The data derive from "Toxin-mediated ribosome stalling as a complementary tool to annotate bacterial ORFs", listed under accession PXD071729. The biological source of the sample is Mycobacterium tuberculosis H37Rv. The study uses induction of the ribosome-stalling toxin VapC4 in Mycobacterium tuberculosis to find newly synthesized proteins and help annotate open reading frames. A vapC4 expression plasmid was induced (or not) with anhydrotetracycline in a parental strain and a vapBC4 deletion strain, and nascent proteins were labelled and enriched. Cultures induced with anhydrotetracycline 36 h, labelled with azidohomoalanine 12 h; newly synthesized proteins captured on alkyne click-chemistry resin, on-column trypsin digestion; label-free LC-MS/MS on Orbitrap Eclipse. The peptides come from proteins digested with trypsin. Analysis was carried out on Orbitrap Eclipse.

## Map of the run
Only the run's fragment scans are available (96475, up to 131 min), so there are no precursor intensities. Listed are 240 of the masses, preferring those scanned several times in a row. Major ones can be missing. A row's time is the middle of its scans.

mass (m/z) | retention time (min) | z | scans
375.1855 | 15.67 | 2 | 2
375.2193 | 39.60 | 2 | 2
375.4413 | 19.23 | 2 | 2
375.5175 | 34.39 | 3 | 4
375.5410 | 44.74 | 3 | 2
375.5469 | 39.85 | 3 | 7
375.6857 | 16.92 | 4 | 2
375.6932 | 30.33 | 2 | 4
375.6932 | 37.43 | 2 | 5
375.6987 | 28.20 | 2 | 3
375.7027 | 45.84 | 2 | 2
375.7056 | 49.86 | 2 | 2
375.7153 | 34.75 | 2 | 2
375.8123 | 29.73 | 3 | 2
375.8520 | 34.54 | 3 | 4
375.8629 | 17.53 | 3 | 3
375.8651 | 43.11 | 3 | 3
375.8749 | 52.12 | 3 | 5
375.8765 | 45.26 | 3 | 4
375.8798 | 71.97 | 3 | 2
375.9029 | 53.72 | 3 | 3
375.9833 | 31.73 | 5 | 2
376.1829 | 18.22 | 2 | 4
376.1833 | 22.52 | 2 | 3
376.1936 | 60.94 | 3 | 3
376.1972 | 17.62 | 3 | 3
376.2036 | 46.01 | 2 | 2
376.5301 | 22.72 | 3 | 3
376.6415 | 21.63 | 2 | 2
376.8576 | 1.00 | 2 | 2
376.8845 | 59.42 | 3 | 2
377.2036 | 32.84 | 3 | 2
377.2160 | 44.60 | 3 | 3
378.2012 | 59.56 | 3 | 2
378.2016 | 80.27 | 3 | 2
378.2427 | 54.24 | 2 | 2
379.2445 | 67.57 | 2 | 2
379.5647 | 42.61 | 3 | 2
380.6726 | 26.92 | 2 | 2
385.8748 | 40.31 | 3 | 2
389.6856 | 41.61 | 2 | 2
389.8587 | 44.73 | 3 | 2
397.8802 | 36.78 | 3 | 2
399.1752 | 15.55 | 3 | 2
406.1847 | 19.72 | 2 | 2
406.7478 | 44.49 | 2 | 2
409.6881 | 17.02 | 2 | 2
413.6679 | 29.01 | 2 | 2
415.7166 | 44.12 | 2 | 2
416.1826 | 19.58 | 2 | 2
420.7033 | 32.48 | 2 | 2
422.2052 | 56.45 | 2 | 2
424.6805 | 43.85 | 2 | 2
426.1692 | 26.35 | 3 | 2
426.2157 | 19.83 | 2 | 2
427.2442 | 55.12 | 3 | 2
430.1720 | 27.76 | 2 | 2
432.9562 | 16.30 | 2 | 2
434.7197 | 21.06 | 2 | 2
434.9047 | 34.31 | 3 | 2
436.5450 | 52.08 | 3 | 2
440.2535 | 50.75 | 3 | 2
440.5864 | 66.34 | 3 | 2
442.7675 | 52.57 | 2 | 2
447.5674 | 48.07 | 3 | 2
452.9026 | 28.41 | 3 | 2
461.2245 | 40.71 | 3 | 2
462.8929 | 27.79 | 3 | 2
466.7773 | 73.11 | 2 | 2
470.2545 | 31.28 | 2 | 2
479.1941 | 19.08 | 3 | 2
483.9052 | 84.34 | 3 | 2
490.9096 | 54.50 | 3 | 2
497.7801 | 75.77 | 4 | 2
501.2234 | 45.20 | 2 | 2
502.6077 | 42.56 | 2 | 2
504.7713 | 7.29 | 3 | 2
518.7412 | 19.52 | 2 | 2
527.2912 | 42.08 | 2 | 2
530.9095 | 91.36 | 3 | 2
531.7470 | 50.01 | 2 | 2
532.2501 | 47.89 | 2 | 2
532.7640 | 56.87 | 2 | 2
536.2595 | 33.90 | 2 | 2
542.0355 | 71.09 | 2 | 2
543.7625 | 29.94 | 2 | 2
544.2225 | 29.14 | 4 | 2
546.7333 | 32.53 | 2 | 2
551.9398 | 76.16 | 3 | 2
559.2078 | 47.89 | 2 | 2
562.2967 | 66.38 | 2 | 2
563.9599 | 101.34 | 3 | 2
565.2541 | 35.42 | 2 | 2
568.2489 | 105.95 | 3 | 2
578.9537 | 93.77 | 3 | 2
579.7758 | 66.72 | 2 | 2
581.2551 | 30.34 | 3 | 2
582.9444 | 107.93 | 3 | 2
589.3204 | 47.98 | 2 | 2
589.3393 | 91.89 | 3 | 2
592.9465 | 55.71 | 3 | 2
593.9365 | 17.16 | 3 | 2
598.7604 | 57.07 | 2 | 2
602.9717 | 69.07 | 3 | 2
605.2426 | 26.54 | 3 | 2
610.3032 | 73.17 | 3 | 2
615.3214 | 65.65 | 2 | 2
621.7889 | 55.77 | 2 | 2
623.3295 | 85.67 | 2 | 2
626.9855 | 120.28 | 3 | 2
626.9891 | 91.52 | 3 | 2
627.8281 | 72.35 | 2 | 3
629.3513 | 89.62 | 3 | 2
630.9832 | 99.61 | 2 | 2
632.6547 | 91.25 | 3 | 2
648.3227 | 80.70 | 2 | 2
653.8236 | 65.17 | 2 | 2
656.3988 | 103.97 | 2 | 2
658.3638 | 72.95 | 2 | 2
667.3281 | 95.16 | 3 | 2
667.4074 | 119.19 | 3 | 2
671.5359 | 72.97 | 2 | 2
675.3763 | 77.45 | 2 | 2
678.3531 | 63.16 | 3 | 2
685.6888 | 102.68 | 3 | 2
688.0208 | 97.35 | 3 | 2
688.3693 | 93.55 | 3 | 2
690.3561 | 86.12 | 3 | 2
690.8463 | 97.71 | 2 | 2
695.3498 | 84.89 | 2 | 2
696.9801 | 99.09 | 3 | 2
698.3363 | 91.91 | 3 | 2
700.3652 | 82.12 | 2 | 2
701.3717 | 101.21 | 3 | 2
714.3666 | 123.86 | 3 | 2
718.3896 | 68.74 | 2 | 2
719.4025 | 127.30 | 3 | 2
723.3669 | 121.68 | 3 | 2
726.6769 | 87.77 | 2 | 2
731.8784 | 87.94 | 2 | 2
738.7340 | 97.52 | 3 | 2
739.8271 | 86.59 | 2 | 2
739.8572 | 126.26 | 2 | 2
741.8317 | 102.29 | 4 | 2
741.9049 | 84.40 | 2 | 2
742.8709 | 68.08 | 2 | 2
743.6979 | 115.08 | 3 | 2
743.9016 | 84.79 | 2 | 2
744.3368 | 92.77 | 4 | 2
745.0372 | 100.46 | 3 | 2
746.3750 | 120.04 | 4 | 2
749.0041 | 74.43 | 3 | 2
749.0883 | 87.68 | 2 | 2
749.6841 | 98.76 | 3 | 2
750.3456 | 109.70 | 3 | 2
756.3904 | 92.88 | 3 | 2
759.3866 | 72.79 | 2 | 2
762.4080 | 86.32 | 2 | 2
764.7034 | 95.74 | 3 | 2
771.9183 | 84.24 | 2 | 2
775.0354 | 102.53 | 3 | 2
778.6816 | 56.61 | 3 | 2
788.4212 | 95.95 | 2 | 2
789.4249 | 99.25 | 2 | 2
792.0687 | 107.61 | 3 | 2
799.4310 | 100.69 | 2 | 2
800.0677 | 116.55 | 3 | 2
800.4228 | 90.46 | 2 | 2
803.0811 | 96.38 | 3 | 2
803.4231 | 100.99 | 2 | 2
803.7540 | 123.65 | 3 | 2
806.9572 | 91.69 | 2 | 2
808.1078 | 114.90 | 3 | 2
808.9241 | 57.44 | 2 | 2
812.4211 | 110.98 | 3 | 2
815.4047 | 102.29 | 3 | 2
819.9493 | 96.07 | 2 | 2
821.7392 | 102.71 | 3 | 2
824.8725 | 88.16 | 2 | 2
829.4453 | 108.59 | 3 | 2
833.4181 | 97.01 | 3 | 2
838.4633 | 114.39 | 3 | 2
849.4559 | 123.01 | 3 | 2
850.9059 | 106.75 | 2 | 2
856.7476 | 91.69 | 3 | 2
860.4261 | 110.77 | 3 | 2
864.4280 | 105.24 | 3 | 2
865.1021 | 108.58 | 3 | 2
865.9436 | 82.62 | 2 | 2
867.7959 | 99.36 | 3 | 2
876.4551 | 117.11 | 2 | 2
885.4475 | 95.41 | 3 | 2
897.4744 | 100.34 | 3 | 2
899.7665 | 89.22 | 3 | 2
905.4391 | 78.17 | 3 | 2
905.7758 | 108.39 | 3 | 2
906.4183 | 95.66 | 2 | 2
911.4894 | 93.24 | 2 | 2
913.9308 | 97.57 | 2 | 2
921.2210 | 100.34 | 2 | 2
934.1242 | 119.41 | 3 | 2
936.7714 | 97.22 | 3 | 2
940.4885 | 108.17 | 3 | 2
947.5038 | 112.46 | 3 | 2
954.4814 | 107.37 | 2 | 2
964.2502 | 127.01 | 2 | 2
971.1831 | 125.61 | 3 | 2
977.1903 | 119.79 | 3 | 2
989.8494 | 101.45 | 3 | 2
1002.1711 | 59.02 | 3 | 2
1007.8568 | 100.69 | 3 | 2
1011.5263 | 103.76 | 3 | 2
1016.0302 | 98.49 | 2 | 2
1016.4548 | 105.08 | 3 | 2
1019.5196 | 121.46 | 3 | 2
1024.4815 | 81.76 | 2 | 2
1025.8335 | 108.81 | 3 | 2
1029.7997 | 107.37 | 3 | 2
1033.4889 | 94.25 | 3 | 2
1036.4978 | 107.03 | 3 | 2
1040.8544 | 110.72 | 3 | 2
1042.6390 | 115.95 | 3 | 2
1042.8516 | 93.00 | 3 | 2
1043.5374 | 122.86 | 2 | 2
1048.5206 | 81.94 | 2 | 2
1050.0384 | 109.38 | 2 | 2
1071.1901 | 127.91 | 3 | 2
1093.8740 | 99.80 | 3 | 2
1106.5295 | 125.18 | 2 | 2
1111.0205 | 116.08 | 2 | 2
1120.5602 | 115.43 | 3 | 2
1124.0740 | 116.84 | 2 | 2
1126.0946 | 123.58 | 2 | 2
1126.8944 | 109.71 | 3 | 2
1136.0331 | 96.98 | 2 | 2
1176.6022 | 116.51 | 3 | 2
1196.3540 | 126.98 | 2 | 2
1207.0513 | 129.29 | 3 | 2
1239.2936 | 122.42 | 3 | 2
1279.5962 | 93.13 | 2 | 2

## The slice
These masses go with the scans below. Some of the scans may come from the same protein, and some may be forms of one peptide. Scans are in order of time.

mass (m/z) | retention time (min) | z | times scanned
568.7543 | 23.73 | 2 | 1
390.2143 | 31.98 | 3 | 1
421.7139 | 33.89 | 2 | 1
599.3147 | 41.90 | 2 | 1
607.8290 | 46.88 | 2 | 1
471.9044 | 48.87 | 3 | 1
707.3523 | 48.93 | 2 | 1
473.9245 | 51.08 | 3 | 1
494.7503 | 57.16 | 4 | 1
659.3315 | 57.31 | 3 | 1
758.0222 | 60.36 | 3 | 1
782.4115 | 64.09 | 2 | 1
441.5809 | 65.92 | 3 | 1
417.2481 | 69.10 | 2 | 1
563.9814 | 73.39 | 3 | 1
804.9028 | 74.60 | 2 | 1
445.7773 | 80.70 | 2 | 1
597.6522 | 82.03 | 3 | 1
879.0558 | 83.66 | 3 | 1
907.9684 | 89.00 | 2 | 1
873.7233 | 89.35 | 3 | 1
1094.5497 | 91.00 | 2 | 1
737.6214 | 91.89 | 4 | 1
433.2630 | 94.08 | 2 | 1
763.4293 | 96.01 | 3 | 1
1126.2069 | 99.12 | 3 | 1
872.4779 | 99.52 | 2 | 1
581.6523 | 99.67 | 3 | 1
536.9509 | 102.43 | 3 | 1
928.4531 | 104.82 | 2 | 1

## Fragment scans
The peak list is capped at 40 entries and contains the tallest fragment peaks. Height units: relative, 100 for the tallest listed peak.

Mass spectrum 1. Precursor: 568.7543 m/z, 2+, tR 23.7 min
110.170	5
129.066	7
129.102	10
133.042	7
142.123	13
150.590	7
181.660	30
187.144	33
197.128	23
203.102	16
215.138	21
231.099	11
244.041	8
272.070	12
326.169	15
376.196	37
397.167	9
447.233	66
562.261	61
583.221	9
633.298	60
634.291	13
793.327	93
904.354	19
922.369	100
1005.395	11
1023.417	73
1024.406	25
Possible sequences: {"ITEC(+57.02)ADAGSGR": "99%"}
Source protein: Lon N-terminal domain-containing protein (Rv0434, P96280)
Fragment annotation:
ion	m/z
y4	376.196
y5	447.233
y6	562.261
y7	633.298
y8	793.327
y8^2	397.167
y9	922.369
y10	1023.417
b2	215.138
y9-H2O	904.354
b2-H2O	197.128
b3-H2O	326.169
a2	187.144
internal AG	129.066
internal TE-CO	203.102
internal TE	231.099
immonium C(cam)	133.042

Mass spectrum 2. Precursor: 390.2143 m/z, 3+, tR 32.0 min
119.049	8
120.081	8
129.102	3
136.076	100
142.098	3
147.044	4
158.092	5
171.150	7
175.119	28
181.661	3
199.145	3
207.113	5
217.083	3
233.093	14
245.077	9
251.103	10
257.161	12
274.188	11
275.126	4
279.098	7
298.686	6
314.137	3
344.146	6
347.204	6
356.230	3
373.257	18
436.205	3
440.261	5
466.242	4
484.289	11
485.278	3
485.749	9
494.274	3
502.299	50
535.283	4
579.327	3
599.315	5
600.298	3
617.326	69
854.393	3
Possible sequences: {"VVVC(+57.02)DRPAPR": "99%"}
Source protein: Universal stress protein Rv1996 (Rv1996, P9WLP1) (or a close relative)
Fragment annotation:
ion	m/z
y1	175.119
y4	440.261
y5^2	298.686
y8^2	485.749
y9^2	535.283
b2	199.145
y1-NH3	158.092
y7-NH3	854.393
a2	171.150

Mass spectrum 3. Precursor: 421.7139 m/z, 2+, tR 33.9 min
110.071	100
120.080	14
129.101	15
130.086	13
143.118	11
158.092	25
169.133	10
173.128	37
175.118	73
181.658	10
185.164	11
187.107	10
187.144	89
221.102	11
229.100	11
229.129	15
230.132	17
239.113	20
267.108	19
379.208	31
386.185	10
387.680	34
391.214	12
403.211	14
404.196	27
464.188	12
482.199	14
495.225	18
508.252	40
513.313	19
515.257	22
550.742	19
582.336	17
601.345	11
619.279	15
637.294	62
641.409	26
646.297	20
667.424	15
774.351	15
Possible sequences: {"VPMGPADR": "90%"}
Source protein: Lon N-terminal domain-containing protein (Rv0434, P96280)
Fragment annotation:
ion	m/z
y1	175.118
y5	515.257
y6	646.297
y1-NH3	158.092
a2	169.133

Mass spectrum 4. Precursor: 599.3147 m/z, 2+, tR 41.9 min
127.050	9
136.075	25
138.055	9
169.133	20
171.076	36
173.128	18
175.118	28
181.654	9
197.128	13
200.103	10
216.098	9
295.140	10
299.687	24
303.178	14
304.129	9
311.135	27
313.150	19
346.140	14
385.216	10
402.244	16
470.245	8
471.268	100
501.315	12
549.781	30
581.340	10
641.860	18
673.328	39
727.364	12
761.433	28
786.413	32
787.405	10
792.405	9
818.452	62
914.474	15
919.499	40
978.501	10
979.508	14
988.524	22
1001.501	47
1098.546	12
Possible sequences: {"VPSQISDPAQR": "99%"}
Source protein: Putative diacyglycerol O-acyltransferase Rv1760 (Rv1760, P9WKB9) (or a close relative)
Fragment annotation:
ion	m/z
y1	175.118
y2	303.178
y4	471.268
y6	673.328
y7	786.413
y8	914.474
y9	1001.501
y10	1098.546
y10^2	549.781
b2	197.128
b7	727.364
a2	169.133
internal AQ	200.103
internal SQ	216.098
internal PSQ-H2O	295.140
internal PSQ	313.150

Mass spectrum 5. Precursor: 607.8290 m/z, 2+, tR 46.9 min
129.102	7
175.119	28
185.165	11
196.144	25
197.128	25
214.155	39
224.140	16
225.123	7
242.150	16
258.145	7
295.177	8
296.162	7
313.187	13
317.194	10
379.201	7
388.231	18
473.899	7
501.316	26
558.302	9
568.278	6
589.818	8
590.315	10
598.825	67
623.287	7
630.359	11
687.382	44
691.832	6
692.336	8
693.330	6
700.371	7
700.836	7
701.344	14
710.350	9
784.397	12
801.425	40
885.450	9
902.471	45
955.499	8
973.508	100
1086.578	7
Possible sequences: {"QLATNGELAAAR": "99%"}
Source protein: 4-aminobutyrate aminotransferase (gabT, P9WQ79)
Fragment annotation:
ion	m/z
y1	175.119
y3	317.194
y4	388.231
y5	501.316
y6	630.359
y7	687.382
y8	801.425
y9	902.471
y10	973.508
b2	242.150
b3	313.187
y8-NH3	784.397
y9-NH3	885.450
y10-H2O	955.499
b2-H2O	224.140
b2-NH3	225.123
b3-H2O	295.177
b3-NH3	296.162
b6-NH3	568.278
a2	214.155
precursor-H2O^2	598.825

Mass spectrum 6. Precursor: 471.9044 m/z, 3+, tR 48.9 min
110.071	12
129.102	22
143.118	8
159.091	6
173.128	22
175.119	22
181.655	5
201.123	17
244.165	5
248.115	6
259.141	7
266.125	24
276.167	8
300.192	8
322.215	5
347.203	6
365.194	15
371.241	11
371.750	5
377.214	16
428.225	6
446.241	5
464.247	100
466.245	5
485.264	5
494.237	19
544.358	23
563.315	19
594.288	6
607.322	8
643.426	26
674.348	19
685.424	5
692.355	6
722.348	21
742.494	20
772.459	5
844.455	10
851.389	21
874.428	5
Possible sequences: {"GAHVELDEVSTTR": "99%"}
Source protein: Diacylglycerol kinase (dagK, P9WP29)
Fragment annotation:
ion	m/z
y1	175.119
y2	276.167
y3	377.214
y4	464.247
y5	563.315
y6	692.355
b3	266.125
b4	365.194
b5	494.237
b6	607.322
b7	722.348
b8	851.389
y2-NH3	259.141
y4-H2O	446.241
y6-H2O	674.348
b3-H2O	248.115
a5	466.245
immonium H	110.071
Likely interfering peptide: SLVVAGIKR/2 at m/z 471.81, with b2 201.123, b3 300.192, y5 544.358, y6 643.426, y7 742.494

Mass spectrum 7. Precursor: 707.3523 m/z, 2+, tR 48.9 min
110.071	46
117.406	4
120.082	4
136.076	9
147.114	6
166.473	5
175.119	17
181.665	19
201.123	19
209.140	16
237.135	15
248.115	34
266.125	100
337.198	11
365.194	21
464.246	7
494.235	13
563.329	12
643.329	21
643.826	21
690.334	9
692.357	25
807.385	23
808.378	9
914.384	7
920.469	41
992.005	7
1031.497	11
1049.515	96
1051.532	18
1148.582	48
Same neutral mass as scan 6, in a different charge state and at about the same time. Shared peaks include scan 6's b3, b4, b5, y1, y4 and y6.
Possible sequences: {"GAHVELDEVSTTR": "99%"}
Source protein: Diacylglycerol kinase (dagK, P9WP29)
Fragment annotation:
ion	m/z
y1	175.119
y4	464.246
y6	692.357
y7	807.385
y8	920.469
y9	1049.515
y10	1148.582
y11^2	643.329
b3	266.125
b4	365.194
b5	494.235
y9-H2O	1031.497
b3-H2O	248.115
a4	337.198
internal HV-CO	209.140
internal HV	237.135
immonium H	110.071
y11^2 isotope	643.826

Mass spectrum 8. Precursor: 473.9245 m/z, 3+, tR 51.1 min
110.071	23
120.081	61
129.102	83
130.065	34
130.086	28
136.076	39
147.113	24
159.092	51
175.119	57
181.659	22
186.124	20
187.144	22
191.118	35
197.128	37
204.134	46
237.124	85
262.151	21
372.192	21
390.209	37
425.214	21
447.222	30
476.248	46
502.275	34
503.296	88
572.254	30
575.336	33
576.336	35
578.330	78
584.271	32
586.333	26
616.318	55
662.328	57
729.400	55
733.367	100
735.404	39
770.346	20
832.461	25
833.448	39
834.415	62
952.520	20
Possible sequences: {"TYLRPGTALGADGK": "90%"}
Source protein: Bifunctional protein GlmU (glmU, P9WMN3)
Fragment annotation:
ion	m/z
y1	147.113
y2	204.134
y5	447.222
y12^2	578.330
y1-H2O	129.102
y1-NH3	130.086
y2-H2O	186.124
y4-H2O	372.192
a2	237.124
immonium Y	136.076

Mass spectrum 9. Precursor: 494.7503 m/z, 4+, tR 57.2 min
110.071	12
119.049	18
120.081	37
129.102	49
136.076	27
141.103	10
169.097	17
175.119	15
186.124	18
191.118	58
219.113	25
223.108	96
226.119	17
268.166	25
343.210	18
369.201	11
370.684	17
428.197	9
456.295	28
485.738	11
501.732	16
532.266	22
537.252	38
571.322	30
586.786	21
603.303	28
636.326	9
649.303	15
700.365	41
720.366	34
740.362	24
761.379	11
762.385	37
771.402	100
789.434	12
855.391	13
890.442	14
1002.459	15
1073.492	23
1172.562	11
Possible sequences: {"SYTGKPAVVAFDHAYHGR": "99%"}
Source protein: 4-aminobutyrate aminotransferase (gabT, P9WQ79)
Fragment annotation:
ion	m/z
y1	175.119
y3	369.201
y4	532.266
y5	603.303
y6	740.362
y6^2	370.684
y7	855.391
y7^2	428.197
y8	1002.459
y8^2	501.732
y9	1073.492
y9^2	537.252
y10	1172.562
y10^2	586.786
y11^2	636.326
y13^2	720.366
a2	223.108
internal PA-CO	141.103
internal PA	169.097
internal GK	186.124
internal PAV	268.166
immonium H	110.071
immonium F	120.081
immonium Y	136.076
Likely interfering peptide: AFAEDLPAR/2 at m/z 495.26, with b2 219.113, y3 343.210, y4 456.295, y5 571.322, y6 700.365, y7 771.402

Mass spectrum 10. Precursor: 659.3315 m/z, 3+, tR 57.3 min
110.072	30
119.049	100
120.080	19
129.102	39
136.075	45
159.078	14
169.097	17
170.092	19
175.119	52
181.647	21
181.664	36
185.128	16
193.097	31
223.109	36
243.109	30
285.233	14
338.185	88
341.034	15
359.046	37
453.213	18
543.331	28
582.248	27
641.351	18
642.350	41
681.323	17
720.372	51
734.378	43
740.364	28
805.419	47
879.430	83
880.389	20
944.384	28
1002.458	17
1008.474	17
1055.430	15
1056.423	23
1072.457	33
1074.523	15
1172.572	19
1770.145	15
Same neutral mass as scan 9, at another charge and at about the same time. The peaks in common include that scan's y1, y6, y8, y10 and y13^2.
Possible sequences: {"SYTGKPAVVAFDHAYHGR": "90%"}
Source protein: 4-aminobutyrate aminotransferase (gabT, P9WQ79)
Fragment annotation:
ion	m/z
y1	175.119
y6	740.364
y8	1002.458
y10	1172.572
y13^2	720.372
a2	223.109
immonium H	110.072
immonium F	120.080
immonium Y	136.075

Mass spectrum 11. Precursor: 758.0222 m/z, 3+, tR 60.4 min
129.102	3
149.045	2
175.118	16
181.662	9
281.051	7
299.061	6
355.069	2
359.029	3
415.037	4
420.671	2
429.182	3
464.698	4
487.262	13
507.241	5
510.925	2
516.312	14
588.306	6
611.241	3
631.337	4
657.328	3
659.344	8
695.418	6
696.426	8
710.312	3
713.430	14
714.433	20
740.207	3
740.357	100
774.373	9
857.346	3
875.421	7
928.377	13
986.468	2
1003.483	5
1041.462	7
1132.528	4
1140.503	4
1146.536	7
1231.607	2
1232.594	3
Possible sequences: {"TQDHEVM(+15.99)AIVEQTDATPSQR": "99%"}
Source protein: Bifunctional protein GlmU (glmU, P9WMN3)
Fragment annotation:
ion	m/z
y1	175.118
y4	487.262
y5	588.306
y6	659.344
y7	774.373
y8	875.421
y9	1003.483
y10	1132.528
y11	1231.607
b5	611.241
b6	710.312
b7	857.346
b7^2	429.182
b8	928.377
b8^2	464.698
b9	1041.462
y9-NH3	986.468
b7-NH3^2	420.671

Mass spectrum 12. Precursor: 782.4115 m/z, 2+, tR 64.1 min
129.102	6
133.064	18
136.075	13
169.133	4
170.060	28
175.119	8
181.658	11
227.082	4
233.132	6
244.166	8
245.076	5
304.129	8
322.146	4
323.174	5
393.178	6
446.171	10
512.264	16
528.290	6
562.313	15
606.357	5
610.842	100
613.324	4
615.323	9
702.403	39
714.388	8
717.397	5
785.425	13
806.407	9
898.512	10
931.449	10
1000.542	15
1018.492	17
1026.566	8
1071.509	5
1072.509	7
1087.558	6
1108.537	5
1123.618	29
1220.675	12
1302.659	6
Possible sequences: {"EDVPPGALAVSAGPQR": "99%"}
Source protein: Bifunctional protein GlmU (glmU, P9WMN3)
Fragment annotation:
ion	m/z
y1	175.119
y5	528.290
y6	615.323
y7	714.388
y8	785.425
y9	898.512
y11	1026.566
y12	1123.618
y12^2	562.313
y13	1220.675
y13^2	610.842
b2	245.076
internal PPGA	323.174

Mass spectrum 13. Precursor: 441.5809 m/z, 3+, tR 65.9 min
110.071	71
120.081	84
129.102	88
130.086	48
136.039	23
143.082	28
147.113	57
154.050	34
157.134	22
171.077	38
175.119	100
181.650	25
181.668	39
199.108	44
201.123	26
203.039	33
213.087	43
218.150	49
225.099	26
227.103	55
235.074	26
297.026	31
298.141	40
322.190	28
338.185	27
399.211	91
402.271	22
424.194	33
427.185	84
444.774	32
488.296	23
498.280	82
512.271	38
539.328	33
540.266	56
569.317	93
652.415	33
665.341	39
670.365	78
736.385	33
Possible sequences: {"SM(+15.99)LSHVLHAIAK": "99%"}
Source protein: Bifunctional protein GlmU (glmU, P9WMN3)
Fragment annotation:
ion	m/z
y1	147.113
y2	218.150
y4	402.271
y5	539.328
y6	652.415
y8^2	444.774
y9^2	488.296
b2	235.074
y1-H2O	129.102
y1-NH3	130.086
y2-NH3	201.123
b2-CH4SO	171.077
internal LHA	322.190
internal LSH	338.185
immonium H	110.071

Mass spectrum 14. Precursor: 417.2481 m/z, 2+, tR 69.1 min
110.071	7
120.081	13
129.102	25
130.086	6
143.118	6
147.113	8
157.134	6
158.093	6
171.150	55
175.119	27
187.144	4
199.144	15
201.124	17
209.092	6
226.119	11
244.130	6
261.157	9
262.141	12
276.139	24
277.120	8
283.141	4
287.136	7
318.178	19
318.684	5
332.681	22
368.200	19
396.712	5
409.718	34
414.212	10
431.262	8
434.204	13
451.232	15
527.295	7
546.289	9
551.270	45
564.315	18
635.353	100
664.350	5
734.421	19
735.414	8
Possible sequences: {"VVALFER": "99%"}
Source protein: Lon N-terminal domain-containing protein (Rv0434, P96280)
Fragment annotation:
ion	m/z
y1	175.119
y3	451.232
y4	564.315
y5	635.353
y5^2	318.178
y6	734.421
b2	199.144
y1-NH3	158.093
y2-NH3	287.136
y3-NH3	434.204
a2	171.150
internal FE	277.120
immonium F	120.081
Likely interfering peptide: RQEHLATLGLDLGNK/4 at m/z 416.98, with y1 147.113, y2 261.157, b3 414.212, y4 431.262, y5 546.289, b4 551.270, b5 664.350

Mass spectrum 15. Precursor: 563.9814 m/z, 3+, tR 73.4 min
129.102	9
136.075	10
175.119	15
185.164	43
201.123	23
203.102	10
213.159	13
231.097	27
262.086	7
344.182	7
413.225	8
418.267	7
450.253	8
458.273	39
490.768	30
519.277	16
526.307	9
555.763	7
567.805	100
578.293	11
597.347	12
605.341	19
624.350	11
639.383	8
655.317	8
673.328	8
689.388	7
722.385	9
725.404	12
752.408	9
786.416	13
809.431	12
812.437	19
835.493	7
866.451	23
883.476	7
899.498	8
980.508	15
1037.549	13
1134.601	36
Possible sequences: {"LVTEIPGPASQALTHR": "99%"}
Source protein: 4-aminobutyrate aminotransferase (gabT, P9WQ79)
Fragment annotation:
ion	m/z
y1	175.119
y3	413.225
y4	526.307
y5	597.347
y6	725.404
y7	812.437
y8	883.476
y9^2	490.768
y10	1037.549
y10^2	519.277
y11	1134.601
y11^2	567.805
y12^2	624.350
b2	213.159
y8-NH3	866.451
a2	185.164
internal VT	201.123
internal TE-CO	203.102
internal TE	231.097
internal TEI	344.182
Likely interfering peptide: M(+15.99)NGGFFPSVR/2 at m/z 564.27, with b2 262.086, y4 458.273, y5 605.341, y6 752.408, y7 809.431

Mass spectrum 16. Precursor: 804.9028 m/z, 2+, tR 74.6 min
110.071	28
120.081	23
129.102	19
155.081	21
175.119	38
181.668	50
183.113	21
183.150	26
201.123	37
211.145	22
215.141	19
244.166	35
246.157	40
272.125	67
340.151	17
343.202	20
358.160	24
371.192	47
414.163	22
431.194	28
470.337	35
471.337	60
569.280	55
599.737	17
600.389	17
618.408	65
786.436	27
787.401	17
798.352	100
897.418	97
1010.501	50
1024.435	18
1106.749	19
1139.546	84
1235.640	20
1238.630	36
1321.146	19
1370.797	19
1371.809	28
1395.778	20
Possible sequences: {"GVDVVEIVGGDAHDAR": "99%"}
Source protein: Diacylglycerol kinase (dagK, P9WP29)
Fragment annotation:
ion	m/z
y1	175.119
y2	246.157
y5	569.280
y8	798.352
y9	897.418
y10	1010.501
y11	1139.546
b3	272.125
b4	371.192
a2	129.102
immonium H	110.071

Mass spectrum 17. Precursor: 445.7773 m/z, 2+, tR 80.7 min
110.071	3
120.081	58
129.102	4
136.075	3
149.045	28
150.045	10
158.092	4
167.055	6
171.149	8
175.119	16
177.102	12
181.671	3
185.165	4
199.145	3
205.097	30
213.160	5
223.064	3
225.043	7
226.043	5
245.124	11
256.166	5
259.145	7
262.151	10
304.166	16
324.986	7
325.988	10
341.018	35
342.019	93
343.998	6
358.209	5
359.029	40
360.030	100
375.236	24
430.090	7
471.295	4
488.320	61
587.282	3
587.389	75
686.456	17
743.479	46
Possible sequences: {"FGVVLISR": "99%"}
Source protein: Lon N-terminal domain-containing protein (Rv0434, P96280)
Fragment annotation:
ion	m/z
y1	175.119
y2	262.151
y3	375.236
y4	488.320
y5	587.389
y6	686.456
y7	743.479
b2	205.097
b3	304.166
y1-NH3	158.092
y2-NH3	245.124
y3-NH3	358.209
y4-NH3	471.295
a2	177.102
internal VV-CO	171.149
internal VL-CO	185.165
internal VV	199.145
internal VL	213.160
internal GVV	256.166
immonium F	120.081

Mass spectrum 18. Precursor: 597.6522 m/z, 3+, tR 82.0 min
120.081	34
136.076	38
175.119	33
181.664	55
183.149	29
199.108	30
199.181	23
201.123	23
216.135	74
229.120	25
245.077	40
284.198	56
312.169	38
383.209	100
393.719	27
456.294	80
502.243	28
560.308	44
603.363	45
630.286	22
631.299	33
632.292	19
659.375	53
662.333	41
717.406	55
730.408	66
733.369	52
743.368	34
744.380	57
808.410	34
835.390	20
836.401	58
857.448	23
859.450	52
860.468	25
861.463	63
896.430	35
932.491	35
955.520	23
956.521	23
Possible sequences: {"RSVLFNSGAEAVENAVK": "99%"}
Source protein: 4-aminobutyrate aminotransferase (gabT, P9WQ79)
Fragment annotation:
ion	m/z
y4^2	216.135
y5	560.308
y6	659.375
y7	730.408
y8	859.450
b4	456.294
b5	603.363
b6	717.406
b8	861.463
b9	932.491
b7-H2O^2	393.719
immonium F	120.081

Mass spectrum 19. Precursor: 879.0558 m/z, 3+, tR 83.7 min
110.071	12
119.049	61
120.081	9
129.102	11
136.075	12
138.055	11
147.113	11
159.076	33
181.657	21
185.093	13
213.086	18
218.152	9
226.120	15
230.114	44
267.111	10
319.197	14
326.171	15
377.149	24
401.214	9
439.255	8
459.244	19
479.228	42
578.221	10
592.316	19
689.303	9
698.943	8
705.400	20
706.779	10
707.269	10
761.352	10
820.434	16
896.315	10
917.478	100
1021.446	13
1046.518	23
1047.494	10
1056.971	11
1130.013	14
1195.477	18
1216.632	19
Possible sequences: {"TGAM(+15.99)FAC(+57.02)EHEGPDGLEPDLIC(+57.02)TAK": "99%"}
Source protein: 4-aminobutyrate aminotransferase (gabT, P9WQ79)
Fragment annotation:
ion	m/z
y1	147.113
y2	218.152
y3	319.197
y4	479.228
y5	592.316
y6	705.400
y7	820.434
y8	917.478
y8^2	459.244
y9	1046.518
y11	1216.632
y20^2	1130.013
b2	159.076
b3	230.114
b4	377.149
y1-H2O	129.102
internal PD-CO	185.093
internal PD	213.086
internal EH	267.111
internal PDL	326.171
internal PDLI	439.255
immonium H	110.071
immonium F	120.081

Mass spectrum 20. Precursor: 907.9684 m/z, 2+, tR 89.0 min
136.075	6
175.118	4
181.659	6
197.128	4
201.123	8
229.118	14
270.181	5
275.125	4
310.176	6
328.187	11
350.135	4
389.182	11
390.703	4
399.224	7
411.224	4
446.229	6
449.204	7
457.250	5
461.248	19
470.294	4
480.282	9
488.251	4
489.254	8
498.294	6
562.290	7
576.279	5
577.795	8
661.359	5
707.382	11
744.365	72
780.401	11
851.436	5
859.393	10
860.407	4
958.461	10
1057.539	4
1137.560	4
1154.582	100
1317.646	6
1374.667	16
Possible sequences: {"EVVLGYPVVDPADTGQR": "99%"}
Source protein: Lon N-terminal domain-containing protein (Rv0434, P96280)
Fragment annotation:
ion	m/z
y1	175.118
y4	461.248
y5	576.279
y7	744.365
y8	859.393
y9	958.461
y10	1057.539
y11	1154.582
y11^2	577.795
y12	1317.646
y13	1374.667
b2	229.118
b3	328.187
b5	498.294
b6	661.359
y11-NH3	1137.560
b3-H2O	310.176
b5-H2O	480.282
a2	201.123
a5	470.294
internal PV	197.128
internal VLG	270.181
internal PVVD	411.224
immonium Y	136.075

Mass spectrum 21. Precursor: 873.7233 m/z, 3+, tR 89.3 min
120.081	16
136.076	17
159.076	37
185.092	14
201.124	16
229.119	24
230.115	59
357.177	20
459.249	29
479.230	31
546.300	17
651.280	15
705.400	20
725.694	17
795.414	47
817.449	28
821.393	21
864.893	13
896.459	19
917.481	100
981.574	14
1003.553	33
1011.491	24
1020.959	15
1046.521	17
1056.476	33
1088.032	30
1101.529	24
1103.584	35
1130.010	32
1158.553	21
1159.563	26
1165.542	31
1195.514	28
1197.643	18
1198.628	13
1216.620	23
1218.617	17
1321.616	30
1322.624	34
Compared with scan 19, the neutral mass is about 16.00 Da lighter. Shared peaks include scan 19's b2, b3, y4, y6, y8, y9, y11 and y20^2.
Possible sequences: {"TGAMFAC(+57.02)EHEGPDGLEPDLIC(+57.02)TAK": "90%"}
Source protein: 4-aminobutyrate aminotransferase (gabT, P9WQ79)
Fragment annotation:
ion	m/z
y4	479.230
y6	705.400
y8	917.481
y9	1046.521
y11	1216.620
y18^2	1020.959
y19^2	1056.476
y20^2	1130.010
b2	159.076
b3	230.115
y2-NH3	201.124
y11-H2O	1198.628
immonium F	120.081
Likely interfering peptide: VEQSPTQQLDAVYFDTPSHDLAR/3 at m/z 873.09, with b2 229.119, b3 357.177, y7 795.414, y8 896.459, y9 1011.491, y10 1158.553, y11 1321.616

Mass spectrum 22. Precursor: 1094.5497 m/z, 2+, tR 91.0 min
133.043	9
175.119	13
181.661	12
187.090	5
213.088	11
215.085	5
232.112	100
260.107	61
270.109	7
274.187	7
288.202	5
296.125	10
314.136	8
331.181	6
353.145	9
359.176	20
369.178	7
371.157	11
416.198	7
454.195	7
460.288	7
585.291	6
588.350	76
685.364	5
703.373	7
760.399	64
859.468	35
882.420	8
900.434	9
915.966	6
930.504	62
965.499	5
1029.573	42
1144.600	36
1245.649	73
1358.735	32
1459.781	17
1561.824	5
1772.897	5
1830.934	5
Possible sequences: {"C(+57.02)VVGPDTTLTDVAVGDGASVVR": "99%"}
Source protein: Bifunctional protein GlmU (glmU, P9WMN3)
Fragment annotation:
ion	m/z
y1	175.119
y2	274.187
y4	460.288
y6	588.350
y7	703.373
y8	760.399
y9	859.468
y10	930.504
y11	1029.573
y12	1144.600
y13	1245.649
y14	1358.735
y15	1459.781
y18	1772.897
b2	260.107
b3	359.176
b4	416.198
y7-H2O	685.364
a1	133.043
a2	232.112
a3	331.181
internal PD	213.088
internal GPD	270.109
internal PDT-H2O	296.125
internal PDT	314.136
internal VGPD	369.178
internal GPDT	371.157

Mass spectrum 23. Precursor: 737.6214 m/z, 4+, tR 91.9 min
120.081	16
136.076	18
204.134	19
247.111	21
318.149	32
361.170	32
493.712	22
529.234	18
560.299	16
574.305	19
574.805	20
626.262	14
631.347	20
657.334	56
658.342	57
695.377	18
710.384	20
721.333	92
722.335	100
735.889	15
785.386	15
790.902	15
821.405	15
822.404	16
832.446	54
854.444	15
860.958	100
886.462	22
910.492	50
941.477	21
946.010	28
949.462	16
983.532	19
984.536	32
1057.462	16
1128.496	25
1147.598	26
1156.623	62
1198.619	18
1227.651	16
Possible sequences: {"THGSSSSIGDGAAVGPFTYLRPGTALGADGK": "90%"}
Source protein: Bifunctional protein GlmU (glmU, P9WMN3)
Fragment annotation:
ion	m/z
y2	204.134
y6	560.299
y7	631.347
y10	886.462
y14^2	710.384
y16^2	832.446
y17^2	860.958
y17^3	574.305
y18^2	910.492
y19^2	946.010
y30^3	949.462
b11^2	493.712
b12	1057.462
b12^2	529.234
b13	1128.496
b7-H2O	626.262
immonium F	120.081
immonium Y	136.076

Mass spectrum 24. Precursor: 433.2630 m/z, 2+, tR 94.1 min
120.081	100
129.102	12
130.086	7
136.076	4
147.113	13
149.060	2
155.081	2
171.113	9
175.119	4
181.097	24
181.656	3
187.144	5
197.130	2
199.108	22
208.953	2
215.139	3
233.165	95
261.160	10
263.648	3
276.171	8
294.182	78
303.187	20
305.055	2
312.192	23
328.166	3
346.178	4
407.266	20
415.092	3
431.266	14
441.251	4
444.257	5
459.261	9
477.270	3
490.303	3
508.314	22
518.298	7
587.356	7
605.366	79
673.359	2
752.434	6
Possible sequences: {"LFPTIFK": "99%"}
Source protein: Diacylglycerol kinase (dagK, P9WP29)
Fragment annotation:
ion	m/z
y1	147.113
y2	294.182
y3	407.266
y4	508.314
y5	605.366
y5^2	303.187
y6	752.434
b2	261.160
b4	459.261
y1-H2O	129.102
y1-NH3	130.086
y2-H2O	276.171
y4-H2O	490.303
y5-H2O	587.356
b4-H2O	441.251
a2	233.165
a4	431.266
internal PT-CO	171.113
internal PT-H2O	181.097
internal TI-CO	187.144
internal TI-H2O	197.130
internal PT	199.108
internal TI	215.139
internal PTI	312.192
internal FPT-H2O	328.166
internal FPT	346.178
immonium F	120.081

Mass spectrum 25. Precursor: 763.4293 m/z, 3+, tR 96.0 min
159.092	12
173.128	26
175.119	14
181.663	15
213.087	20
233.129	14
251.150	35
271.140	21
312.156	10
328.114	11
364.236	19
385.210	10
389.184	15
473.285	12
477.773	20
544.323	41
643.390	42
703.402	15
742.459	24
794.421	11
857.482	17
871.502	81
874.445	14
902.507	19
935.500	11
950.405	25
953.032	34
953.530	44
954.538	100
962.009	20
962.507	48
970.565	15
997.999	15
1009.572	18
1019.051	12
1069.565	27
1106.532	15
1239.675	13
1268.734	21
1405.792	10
Possible sequences: {"AAQITGEVLHGQIVPTLANISR": "90%"}
Source protein: Universal stress protein Rv1996 (Rv1996, P9WLP1)
Fragment annotation:
ion	m/z
y1	175.119
y8	871.502
y9	970.565
y12	1268.734
y13	1405.792
y13^2	703.402
y17^2	902.507
y18^2	953.032
y19^2	1009.572
b3	271.140
y18^2 isotope	953.530
Likely interfering peptide: LGGEM(+15.99)FGGGQVGLDPDVVAQVAR/3 at m/z 763.38, with y4 473.285, y5 544.323, y6 643.390, y7 742.459, y8 857.482, b10 950.405, y9 954.538, y10 1069.565, y12 1239.675

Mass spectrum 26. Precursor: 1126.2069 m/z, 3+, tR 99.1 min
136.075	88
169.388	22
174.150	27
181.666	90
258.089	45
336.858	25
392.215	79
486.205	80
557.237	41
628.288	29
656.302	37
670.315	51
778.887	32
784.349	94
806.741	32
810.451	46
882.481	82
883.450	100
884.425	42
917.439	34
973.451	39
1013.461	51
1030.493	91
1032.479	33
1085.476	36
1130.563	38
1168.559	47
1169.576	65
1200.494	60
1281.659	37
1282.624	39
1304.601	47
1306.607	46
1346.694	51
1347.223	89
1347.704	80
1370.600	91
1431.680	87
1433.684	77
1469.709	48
Possible sequences: {"VPHLTYVGDADIGEYSNIGASSVFVNYDGTSK at M+1": "90%"}
Source protein: Bifunctional protein GlmU (glmU, P9WMN3)
Fragment annotation:
ion	m/z
y4	392.215
y6	670.315
y7	784.349
y9	1030.493
y14	1431.680
b7	810.451
b11	1168.559
b12	1281.659
y9-NH3	1013.461
immonium Y	136.075

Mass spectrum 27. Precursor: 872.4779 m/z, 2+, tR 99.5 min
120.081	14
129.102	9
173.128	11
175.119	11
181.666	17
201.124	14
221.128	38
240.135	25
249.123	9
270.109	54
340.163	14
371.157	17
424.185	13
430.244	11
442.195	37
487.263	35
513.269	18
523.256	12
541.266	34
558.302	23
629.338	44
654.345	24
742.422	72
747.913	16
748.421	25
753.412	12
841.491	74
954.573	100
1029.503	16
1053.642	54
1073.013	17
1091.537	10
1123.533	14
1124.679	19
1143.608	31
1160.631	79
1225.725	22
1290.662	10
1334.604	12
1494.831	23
Possible sequences: {"TFPGDTAVLVLAAGPGTR at M+1": "99%"}
Source protein: Bifunctional protein GlmU (glmU, P9WMN3)
Fragment annotation:
ion	m/z
y1	175.119
y4	430.244
y5	487.263
y6	558.302
y7	629.338
y8	742.422
y9	841.491
y10	954.573
y11	1053.642
y12	1124.679
y13	1225.725
y16	1494.831
y16^2	747.913
b2	249.123
a2	221.128
internal PGD	270.109
internal PGDT	371.157
internal PGDTA	442.195
internal PGDTAV	541.266
immonium F	120.081
y16^2 isotope	748.421

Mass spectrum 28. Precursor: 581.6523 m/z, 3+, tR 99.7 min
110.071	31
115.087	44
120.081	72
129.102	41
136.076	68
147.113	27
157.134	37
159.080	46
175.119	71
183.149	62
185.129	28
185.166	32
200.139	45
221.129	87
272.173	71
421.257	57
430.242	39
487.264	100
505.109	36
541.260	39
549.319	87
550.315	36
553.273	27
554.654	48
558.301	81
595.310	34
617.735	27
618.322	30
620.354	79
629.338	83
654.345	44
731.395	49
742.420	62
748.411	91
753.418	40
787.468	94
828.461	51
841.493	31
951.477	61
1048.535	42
Possible sequences: {"TFPGDTAVLVLAAGPGTR": "90%"}
Source protein: Bifunctional protein GlmU (glmU, P9WMN3)
Fragment annotation:
ion	m/z
y1	175.119
y4	430.242
y5	487.264
y6	558.301
y7	629.338
y8	742.420
y9	841.493
a2	221.129
internal PGDTAV	541.260
immonium F	120.081

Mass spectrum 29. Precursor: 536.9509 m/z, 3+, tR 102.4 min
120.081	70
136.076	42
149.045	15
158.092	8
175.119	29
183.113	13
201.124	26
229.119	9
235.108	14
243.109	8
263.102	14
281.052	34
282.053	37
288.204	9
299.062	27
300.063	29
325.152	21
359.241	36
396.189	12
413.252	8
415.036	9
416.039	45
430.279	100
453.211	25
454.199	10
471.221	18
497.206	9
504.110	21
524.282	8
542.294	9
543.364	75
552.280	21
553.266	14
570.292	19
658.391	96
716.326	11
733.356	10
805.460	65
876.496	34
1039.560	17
Possible sequences: {"EVNAGVYAFDIAALR": "99%"}
Source protein: Bifunctional protein GlmU (glmU, P9WMN3)
Fragment annotation:
ion	m/z
y1	175.119
y2	288.204
y3	359.241
y4	430.279
y5	543.364
y6	658.391
y7	805.460
y8	876.496
y9	1039.560
b2	229.119
b5	471.221
b6	570.292
b7	733.356
y1-NH3	158.092
y4-NH3	413.252
b3-H2O	325.152
b4-H2O	396.189
b5-H2O	453.211
b5-NH3	454.199
b6-H2O	552.280
b6-NH3	553.266
b7-NH3	716.326
a2	201.124
a6	542.294
internal YA	235.108
internal NAG	243.109
internal FD	263.102
internal YAFD	497.206
immonium F	120.081
immonium Y	136.076

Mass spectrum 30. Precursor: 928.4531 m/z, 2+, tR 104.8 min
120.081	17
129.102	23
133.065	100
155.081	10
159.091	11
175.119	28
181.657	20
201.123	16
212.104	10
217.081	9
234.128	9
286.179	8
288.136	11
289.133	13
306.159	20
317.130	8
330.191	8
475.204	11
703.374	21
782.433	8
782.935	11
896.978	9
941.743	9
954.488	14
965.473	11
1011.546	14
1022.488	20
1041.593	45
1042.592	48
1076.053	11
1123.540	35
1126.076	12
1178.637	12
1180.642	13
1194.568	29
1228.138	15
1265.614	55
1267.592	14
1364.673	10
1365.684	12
Possible sequences: {"WFGTVAATGFDSLVNDR": "99%"}
Source protein: Diacylglycerol kinase (dagK, P9WP29)
Fragment annotation:
ion	m/z
y1	175.119
y6	703.374
y8	965.473
y9	1022.488
y10	1123.540
y11	1194.568
y12	1265.614
y13	1364.673
a2	306.159
immonium F	120.081
immonium W	159.091
y13 isotope	1365.684

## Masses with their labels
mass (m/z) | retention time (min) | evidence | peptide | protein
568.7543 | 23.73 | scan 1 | ITEC(+57.02)ADAGSGR | Lon N-terminal domain-containing protein (P96280)
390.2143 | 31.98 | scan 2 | VVVC(+57.02)DRPAPR | Rv1996 (or a close relative)
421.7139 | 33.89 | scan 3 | VPMGPADR | Lon N-terminal domain-containing protein (P96280)
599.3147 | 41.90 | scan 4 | VPSQISDPAQR | Rv1760 (or a close relative)
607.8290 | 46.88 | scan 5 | QLATNGELAAAR | gabT
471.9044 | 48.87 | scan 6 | GAHVELDEVSTTR | dagK
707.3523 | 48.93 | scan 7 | GAHVELDEVSTTR | dagK
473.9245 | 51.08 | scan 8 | TYLRPGTALGADGK | glmU
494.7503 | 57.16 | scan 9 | SYTGKPAVVAFDHAYHGR | gabT
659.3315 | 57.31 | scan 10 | SYTGKPAVVAFDHAYHGR | gabT
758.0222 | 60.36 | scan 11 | TQDHEVM(+15.99)AIVEQTDATPSQR | glmU
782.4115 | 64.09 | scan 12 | EDVPPGALAVSAGPQR | glmU
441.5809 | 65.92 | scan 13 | SM(+15.99)LSHVLHAIAK | glmU
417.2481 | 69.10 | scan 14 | VVALFER | Lon N-terminal domain-containing protein (P96280)
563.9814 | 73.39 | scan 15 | LVTEIPGPASQALTHR | gabT
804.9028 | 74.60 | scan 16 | GVDVVEIVGGDAHDAR | dagK
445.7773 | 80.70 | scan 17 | FGVVLISR | Lon N-terminal domain-containing protein (P96280)
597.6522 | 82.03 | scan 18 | RSVLFNSGAEAVENAVK | gabT
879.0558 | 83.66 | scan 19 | TGAM(+15.99)FAC(+57.02)EHEGPDGLEPDLIC(+57.02)TAK | gabT
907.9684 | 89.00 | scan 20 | EVVLGYPVVDPADTGQR | Lon N-terminal domain-containing protein (P96280)
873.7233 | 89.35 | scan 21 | TGAMFAC(+57.02)EHEGPDGLEPDLIC(+57.02)TAK | gabT
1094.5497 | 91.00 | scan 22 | C(+57.02)VVGPDTTLTDVAVGDGASVVR | glmU
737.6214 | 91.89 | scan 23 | THGSSSSIGDGAAVGPFTYLRPGTALGADGK | glmU
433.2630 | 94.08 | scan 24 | LFPTIFK | dagK
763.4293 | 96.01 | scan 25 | AAQITGEVLHGQIVPTLANISR | Rv1996
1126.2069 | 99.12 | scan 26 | VPHLTYVGDADIGEYSNIGASSVFVNYDGTSK at M+1 | glmU
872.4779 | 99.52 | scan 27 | TFPGDTAVLVLAAGPGTR at M+1 | glmU
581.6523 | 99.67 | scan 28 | TFPGDTAVLVLAAGPGTR | glmU
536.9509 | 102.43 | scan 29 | EVNAGVYAFDIAALR | glmU
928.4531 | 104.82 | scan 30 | WFGTVAATGFDSLVNDR | dagK

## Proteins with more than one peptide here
- Scans 1, 3, 14, 17 and 20: 5 peptides of Lon N-terminal domain-containing protein (Rv0434, P96280). These scans cover residues 48-55, 74-84, 134-140, 153-169 and 177-184 of its 217 residues.
- Scans 2 and 25: 2 peptides of Universal stress protein Rv1996 (Rv1996, P9WLP1). These scans cover residues 99-120 and 254-263 of its 317 residues. 1 of the peptides could also come from a close relative.
- Scans 5, 9, 10, 15, 18, 19 and 21: 5 peptides of 4-aminobutyrate aminotransferase (gabT, P9WQ79). These scans cover residues 10-25, 119-135, 139-156, 198-209 and 271-294 of its 449 residues.
- Scans 6, 7, 16, 24 and 30: 4 peptides of Diacylglycerol kinase (dagK, P9WP29). These scans cover residues 42-57, 145-161 and 248-267 of its 309 residues.
- Scans 8, 11, 12, 13, 22, 23, 26, 27, 28 and 29: 9 peptides of Bifunctional protein GlmU (glmU, P9WMN3). These scans cover residues 2-19, 35-46, 156-175, 179-193, 302-354, 372-403 and 440-455 of its 495 residues.